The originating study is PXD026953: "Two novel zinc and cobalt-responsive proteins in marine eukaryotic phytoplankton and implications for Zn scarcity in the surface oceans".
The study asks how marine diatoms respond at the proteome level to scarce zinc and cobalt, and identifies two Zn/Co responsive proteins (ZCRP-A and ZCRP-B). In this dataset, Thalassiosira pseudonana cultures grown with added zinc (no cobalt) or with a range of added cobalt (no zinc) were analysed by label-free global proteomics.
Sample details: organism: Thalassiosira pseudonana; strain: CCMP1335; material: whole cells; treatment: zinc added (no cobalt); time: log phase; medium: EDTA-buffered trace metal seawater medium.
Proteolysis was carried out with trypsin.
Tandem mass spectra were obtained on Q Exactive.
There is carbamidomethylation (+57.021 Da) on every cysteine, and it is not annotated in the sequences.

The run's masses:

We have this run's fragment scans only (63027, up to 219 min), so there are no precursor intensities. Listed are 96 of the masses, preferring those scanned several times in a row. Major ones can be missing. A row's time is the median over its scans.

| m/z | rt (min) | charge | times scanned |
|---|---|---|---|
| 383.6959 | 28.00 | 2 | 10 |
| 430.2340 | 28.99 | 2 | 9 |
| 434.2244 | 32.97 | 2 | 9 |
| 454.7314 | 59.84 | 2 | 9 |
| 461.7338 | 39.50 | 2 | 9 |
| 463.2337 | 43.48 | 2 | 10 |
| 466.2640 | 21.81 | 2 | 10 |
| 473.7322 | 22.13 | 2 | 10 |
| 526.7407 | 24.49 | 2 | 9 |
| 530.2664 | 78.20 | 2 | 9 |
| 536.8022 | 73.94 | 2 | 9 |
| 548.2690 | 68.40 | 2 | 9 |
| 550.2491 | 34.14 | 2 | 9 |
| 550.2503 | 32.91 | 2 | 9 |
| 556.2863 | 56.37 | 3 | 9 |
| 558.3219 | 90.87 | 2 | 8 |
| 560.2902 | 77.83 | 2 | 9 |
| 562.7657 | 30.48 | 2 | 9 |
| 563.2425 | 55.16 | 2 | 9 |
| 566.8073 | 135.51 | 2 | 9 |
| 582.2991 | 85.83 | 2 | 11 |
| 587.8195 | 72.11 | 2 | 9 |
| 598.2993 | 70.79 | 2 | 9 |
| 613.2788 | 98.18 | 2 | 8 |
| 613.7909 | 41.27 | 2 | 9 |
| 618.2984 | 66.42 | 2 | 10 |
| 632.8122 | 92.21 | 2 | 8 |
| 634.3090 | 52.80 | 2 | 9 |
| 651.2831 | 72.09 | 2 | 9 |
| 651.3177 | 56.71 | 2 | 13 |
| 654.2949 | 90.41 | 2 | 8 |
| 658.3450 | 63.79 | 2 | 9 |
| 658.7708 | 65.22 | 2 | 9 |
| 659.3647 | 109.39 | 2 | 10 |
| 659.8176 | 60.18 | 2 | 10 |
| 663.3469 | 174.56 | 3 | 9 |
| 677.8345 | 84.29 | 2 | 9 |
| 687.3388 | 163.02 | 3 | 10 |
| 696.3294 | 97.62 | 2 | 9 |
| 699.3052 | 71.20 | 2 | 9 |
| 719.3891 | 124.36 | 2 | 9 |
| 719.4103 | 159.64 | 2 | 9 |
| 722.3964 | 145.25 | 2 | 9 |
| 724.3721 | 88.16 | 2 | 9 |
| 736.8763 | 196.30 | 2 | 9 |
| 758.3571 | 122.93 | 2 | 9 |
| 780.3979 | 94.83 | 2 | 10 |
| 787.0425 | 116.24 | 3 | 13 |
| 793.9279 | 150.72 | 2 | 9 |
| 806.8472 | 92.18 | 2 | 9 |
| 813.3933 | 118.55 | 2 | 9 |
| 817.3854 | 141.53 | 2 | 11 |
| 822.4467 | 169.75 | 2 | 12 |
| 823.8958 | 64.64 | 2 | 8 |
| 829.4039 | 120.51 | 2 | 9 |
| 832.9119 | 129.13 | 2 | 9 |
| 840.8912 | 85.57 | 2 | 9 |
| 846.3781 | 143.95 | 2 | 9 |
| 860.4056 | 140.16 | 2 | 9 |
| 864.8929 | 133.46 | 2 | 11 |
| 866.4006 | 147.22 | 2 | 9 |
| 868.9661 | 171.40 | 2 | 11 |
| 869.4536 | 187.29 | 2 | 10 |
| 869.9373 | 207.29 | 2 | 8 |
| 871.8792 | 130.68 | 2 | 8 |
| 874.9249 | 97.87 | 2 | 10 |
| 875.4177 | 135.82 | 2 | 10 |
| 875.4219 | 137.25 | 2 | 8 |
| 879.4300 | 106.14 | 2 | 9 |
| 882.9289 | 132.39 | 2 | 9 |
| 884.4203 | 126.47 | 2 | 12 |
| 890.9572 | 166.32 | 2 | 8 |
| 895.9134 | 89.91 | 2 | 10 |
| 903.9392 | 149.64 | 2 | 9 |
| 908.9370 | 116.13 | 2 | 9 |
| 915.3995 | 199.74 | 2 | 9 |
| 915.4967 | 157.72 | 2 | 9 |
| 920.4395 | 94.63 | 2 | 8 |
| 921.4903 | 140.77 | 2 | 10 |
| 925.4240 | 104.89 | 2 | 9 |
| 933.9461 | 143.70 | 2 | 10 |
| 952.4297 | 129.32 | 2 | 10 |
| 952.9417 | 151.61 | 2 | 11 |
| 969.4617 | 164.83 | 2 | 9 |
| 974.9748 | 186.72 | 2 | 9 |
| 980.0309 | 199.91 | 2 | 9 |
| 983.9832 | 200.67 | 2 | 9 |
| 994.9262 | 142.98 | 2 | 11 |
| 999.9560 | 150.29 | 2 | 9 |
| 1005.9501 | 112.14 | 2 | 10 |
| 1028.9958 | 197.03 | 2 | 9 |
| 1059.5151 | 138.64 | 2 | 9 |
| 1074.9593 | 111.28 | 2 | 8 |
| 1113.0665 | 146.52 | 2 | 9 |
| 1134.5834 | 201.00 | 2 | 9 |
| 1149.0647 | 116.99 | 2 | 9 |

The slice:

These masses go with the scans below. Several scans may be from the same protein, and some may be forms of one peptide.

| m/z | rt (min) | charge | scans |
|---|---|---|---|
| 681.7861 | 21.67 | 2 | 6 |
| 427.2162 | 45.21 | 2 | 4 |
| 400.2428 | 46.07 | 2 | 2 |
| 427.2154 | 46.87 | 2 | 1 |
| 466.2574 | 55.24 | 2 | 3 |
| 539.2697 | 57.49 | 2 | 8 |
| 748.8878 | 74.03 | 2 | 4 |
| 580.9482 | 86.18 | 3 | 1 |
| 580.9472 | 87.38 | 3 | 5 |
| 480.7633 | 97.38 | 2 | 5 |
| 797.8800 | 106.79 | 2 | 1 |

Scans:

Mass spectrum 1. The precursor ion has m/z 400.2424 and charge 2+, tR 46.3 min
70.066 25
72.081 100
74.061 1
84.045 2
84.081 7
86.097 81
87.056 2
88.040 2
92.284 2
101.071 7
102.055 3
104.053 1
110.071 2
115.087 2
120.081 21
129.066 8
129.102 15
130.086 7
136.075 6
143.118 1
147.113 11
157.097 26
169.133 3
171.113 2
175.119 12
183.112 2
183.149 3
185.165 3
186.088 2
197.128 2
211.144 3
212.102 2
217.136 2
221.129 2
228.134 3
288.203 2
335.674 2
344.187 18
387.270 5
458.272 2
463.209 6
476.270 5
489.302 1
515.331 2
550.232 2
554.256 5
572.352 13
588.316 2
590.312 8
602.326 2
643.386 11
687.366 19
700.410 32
Peak assignments: 175.119 y1+ +R, 288.203 y2+ +I, 387.270 y3+ +V, 515.331 y4+ +Q, 572.352 y5+ +G, 643.386 y6+ +A, 700.410 y7+ +G, 157.097 b2+ +VG, 228.134 b3+ +A, 129.102 a2+, 129.066 internal GA, 186.088 internal GQ, 72.081 immonium V, 84.045 immonium Q-NH3, 86.097 immonium L/I, 101.071 immonium Q
Shortlist:
* VGAGQVIR (confidence 99%)

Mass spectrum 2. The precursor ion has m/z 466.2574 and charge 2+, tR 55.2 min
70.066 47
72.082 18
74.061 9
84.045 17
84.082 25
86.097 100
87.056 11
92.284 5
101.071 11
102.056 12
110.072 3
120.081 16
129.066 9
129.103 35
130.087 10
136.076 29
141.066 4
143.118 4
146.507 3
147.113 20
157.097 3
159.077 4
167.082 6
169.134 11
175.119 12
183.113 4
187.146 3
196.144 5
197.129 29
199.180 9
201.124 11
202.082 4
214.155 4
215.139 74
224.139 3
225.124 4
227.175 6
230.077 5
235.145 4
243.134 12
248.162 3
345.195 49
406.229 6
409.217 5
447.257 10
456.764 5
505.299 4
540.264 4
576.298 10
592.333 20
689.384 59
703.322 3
Peak assignments: 147.113 y1+ +K, 248.162 y2+ +T, 406.229 y4+ +TG, 505.299 y5+ +V, 592.333 y6+ +S, 689.384 y7+ +P, 345.195 y7++, 243.134 b2+ +EI, 129.103 y1-H2O+, 130.087 y1-NH3+, 225.124 b2-H2O+, 102.056 a1+, 215.139 a2+, 141.066 internal TG-H2O, 159.077 internal TG, 183.113 internal VT-H2O, 201.124 internal VT, 70.066 immonium P, 72.082 immonium V, 74.061 immonium T, 84.045 immonium E-H2O, 84.082 immonium K-NH3, 86.097 immonium L/I
Shortlist:
* EIPSVTGTK (confidence 99%)

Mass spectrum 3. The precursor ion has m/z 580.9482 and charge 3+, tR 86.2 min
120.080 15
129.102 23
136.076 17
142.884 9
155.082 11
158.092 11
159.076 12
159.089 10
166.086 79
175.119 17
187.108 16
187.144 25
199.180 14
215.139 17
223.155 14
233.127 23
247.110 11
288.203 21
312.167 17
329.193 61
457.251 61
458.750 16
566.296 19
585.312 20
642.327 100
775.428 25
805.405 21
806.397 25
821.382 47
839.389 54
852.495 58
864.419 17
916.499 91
Peak assignments: 175.119 y1+ +R, 329.193 y3+ +PG, 457.251 y5+ +GA, 585.312 y6+ +Q, 642.327 y7+ +G, 805.405 y8+ +Y, 566.296 b5+, 839.389 b8+ +ADS, 158.092 y1-NH3+, 312.167 y3-NH3+, 821.382 b8-H2O+, 223.155 a2+, 155.082 internal PG, 159.076 internal SA, 136.076 immonium Y
Shortlist:
* HIDISADSPYGQGAPGR (confidence 99%)

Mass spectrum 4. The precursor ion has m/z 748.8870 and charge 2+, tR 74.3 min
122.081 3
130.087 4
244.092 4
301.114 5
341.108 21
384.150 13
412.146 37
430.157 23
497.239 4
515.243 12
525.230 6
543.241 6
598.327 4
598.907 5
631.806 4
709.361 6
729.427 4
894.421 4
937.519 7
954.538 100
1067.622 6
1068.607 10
Peak assignments: 729.427 y6+, 954.538 y8+ +PQ, 1067.622 y9+ +I, 430.157 b5+, 543.241 b6+ +I, 130.087 y1-NH3+, 937.519 y8-NH3+, 341.108 b4-H2O+, 412.146 b5-H2O+, 525.230 b6-H2O+, 515.243 a6+, 244.092 internal DGA, 301.114 internal GDGA, 709.361 internal PQQNQL
Shortlist:
* EGDGAIPQQNQLVK (confidence 60%)

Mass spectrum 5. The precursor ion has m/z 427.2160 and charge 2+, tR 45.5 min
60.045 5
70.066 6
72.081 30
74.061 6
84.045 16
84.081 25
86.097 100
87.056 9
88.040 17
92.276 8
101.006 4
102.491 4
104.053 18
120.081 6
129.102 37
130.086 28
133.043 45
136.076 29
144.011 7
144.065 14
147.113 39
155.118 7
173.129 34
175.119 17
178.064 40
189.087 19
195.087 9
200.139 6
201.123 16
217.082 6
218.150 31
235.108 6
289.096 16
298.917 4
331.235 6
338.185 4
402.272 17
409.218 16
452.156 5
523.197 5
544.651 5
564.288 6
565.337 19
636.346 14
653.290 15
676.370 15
Peak assignments: 147.113 y1+ +K, 218.150 y2+ +A, 331.235 y3+ +L, 402.272 y4+ +A, 565.337 y5+ +Y, 289.096 b2+ +CQ, 452.156 b3+ +Y, 523.197 b4+ +A, 129.102 y1-H2O+, 130.086 y1-NH3+, 200.139 y2-H2O+, 201.123 y2-NH3+, 676.370 y6-NH3+, 133.043 a1+, 235.108 internal YA, 84.045 immonium Q-NH3, 84.081 immonium K-NH3, 86.097 immonium L/I, 136.076 immonium Y
Shortlist:
* CQYALAK (confidence 99%)

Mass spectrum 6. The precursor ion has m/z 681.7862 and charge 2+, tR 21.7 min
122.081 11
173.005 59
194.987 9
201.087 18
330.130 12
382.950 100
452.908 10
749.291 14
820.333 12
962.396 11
Peak assignments: 749.291 y7+, 820.333 y8+ +A, 201.087 b2+ +AE, 330.130 b3+ +E
Shortlist:
* AEEAAAAGGDDEEK (confidence 90%)

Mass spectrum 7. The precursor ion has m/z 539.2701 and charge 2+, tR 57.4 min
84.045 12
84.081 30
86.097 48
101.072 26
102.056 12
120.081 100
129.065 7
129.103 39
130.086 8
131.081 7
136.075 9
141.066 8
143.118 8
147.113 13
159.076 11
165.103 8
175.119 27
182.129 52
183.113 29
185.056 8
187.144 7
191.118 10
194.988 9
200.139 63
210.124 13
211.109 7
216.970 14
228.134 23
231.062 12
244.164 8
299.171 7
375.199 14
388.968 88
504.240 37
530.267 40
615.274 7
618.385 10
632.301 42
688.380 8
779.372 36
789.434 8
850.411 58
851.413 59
Peak assignments: 175.119 y1+ +R, 375.199 y3+ +AE, 504.240 y4+ +E, 632.301 y5+ +Q, 779.372 y6+ +F, 850.411 y7+ +A, 228.134 b2+ +QV, 299.171 b3+ +A, 615.274 y5-NH3+, 210.124 b2-H2O+, 211.109 b2-NH3+, 101.072 a1+, 200.139 a2+, 530.267 parent-H2O++, 84.045 immonium E-H2O, 102.056 immonium E, 120.081 immonium F, 851.413 y7+ 13C
Shortlist:
* QVAFQEAER (confidence 99%)

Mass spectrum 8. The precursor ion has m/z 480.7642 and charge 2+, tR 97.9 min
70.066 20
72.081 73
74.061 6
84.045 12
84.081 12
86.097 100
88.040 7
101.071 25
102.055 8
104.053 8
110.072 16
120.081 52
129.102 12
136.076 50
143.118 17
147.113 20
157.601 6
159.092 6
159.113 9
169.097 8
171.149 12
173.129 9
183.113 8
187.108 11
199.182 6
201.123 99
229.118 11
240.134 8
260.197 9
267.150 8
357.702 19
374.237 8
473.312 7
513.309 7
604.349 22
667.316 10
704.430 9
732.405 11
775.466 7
Peak assignments: 147.113 y1+ +K, 260.197 y2+ +I, 374.237 y3+ +N, 473.312 y4+ +V, 604.349 y5+ +M, 732.405 y6+ +Q, 229.118 b2+ +DL, 129.102 y1-H2O+, 88.040 a1+, 201.123 a2+, 72.081 immonium V, 84.045 immonium Q-NH3, 84.081 immonium K-NH3, 86.097 immonium L/I, 101.071 immonium Q, 104.053 immonium M
Shortlist:
* DLQMVNIK (confidence 99%)

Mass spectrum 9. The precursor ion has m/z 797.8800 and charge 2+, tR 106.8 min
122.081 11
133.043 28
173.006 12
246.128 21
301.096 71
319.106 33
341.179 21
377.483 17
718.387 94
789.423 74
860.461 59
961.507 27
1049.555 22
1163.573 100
Peak assignments: 718.387 y6+, 789.423 y7+ +A, 860.461 y8+ +A, 961.507 y9+ +T, 1163.573 y11+ +DS, 319.106 b3+ +ASC, 301.096 b3-H2O+, 341.179 internal TAAP, 133.043 immonium C(cam)
Shortlist:
* ASCIDSTAAPEAVFR (confidence 90%)

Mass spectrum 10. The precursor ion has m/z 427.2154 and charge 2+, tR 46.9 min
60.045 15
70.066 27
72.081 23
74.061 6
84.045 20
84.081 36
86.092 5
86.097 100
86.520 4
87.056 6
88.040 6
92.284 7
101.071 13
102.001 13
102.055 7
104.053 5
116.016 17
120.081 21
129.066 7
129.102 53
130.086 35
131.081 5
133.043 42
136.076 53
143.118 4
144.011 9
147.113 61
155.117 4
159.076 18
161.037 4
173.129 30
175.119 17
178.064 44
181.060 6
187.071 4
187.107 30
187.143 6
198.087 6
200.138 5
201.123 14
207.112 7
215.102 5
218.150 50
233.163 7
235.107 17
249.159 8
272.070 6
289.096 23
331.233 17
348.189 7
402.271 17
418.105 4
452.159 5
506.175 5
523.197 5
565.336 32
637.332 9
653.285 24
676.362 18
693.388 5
Same precursor as scan 5. Shared peaks include scan 5's b2+, b3+, b4+, y1+, y2+, y3+, y4+ and y5+.
Peak assignments: 147.113 y1+ +K, 218.150 y2+ +A, 331.233 y3+ +L, 402.271 y4+ +A, 565.336 y5+ +Y, 693.388 y6+ +Q, 289.096 b2+ +CQ, 452.159 b3+ +Y, 523.197 b4+ +A, 129.102 y1-H2O+, 130.086 y1-NH3+, 200.138 y2-H2O+, 201.123 y2-NH3+, 676.362 y6-NH3+, 272.070 b2-NH3+, 506.175 b4-NH3+, 133.043 a1+, 207.112 internal YA-CO, 235.107 internal YA, 348.189 internal YAL, 84.045 immonium Q-NH3, 84.081 immonium K-NH3, 86.097 immonium L/I, 101.071 immonium Q, 136.076 immonium Y
Shortlist:
* CQYALAK (confidence 99%)

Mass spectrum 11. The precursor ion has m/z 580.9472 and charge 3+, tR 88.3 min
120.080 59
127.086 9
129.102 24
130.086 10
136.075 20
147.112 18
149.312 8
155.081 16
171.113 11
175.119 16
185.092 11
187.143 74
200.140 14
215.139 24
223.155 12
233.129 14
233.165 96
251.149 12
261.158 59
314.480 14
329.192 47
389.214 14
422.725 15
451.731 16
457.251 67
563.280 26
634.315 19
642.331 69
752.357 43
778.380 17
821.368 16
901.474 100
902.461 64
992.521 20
Same precursor as scan 3, but 2 min later. The peaks in common include that scan's y1+, y3+, y5+ and y7+.
Peak assignments: 175.119 y1+ +R, 329.192 y3+ +PG, 457.251 y5+ +GA, 642.331 y7+ +GQ, 902.461 y9+ +PY, 451.731 y9++, 251.149 b2+ +HI, 752.357 b7+, 821.368 b8-H2O+, 223.155 a2+, 136.075 immonium Y
Shortlist:
* HIDISADSPYGQGAPGR (confidence 90%)
Probable second peptide in the scan: FLGPLASSGANK (2+, m/z 581.32): 147.112 y1+, 261.158 b2+, 389.214 y4+, 563.280 y6+, 634.315 y7+, 901.474 b10+

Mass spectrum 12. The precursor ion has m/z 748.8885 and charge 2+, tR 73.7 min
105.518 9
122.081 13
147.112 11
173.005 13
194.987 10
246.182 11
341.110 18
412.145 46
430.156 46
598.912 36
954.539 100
Peak assignments: 147.112 y1+ +K, 246.182 y2+ +V, 954.539 y8+, 430.156 b5+, 341.110 b4-H2O+, 412.145 b5-H2O+
Shortlist:
* EGDGAIPQQNQLVK (confidence 90%)

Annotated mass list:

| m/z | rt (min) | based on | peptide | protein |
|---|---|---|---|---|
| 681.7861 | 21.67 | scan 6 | AEEAAAAGGDDEEK | RanGAP, ran-binding protein 1-like protein (B8CAX3) |
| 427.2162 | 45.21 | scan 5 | CQYALAK | RS9 |
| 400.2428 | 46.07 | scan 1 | VGAGQVIR | peptidylprolyl isomerase (B8BZS4) |
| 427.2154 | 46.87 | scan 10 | CQYALAK | RS9 |
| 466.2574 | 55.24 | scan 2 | EIPSVTGTK | Prohibitin (B8C0Q3) |
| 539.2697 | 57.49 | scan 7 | QVAFQEAER | Prohibitin (B8C0Q3) |
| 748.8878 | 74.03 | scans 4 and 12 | EGDGAIPQQNQLVK | peptidylprolyl isomerase (B8BZS4) |
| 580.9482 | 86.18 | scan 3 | HIDISADSPYGQGAPGR | RS9 |
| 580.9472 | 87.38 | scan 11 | HIDISADSPYGQGAPGR | RS9 |
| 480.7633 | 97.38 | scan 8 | DLQMVNIK | Prohibitin (B8C0Q3) |
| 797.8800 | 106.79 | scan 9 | ASCIDSTAAPEAVFR | rRNA 2'-O-methyltransferase fibrillarin (B8CBC2) |

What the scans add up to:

- Scans 1 and 12: 2 peptides of peptidylprolyl isomerase (THAPSDRAFT_33855, B8BZS4, Thalassiosira pseudonana). These scans cover residues 16-29 and 59-66 of its 116 residues. Scan 4 may belong here too.
- Scans 2, 7 and 8: 3 peptides of Prohibitin (THAPSDRAFT_26224, B8C0Q3, Thalassiosira pseudonana). These scans cover residues 75-91 and 187-195 of its 284 residues.
- Scans 3, 5, 10 and 11: 2 peptides of RS9, ribosomal protein 9 (RS9, B8C1H2, Thalassiosira pseudonana). These scans cover residues 47-53 and 157-173 of its 190 residues.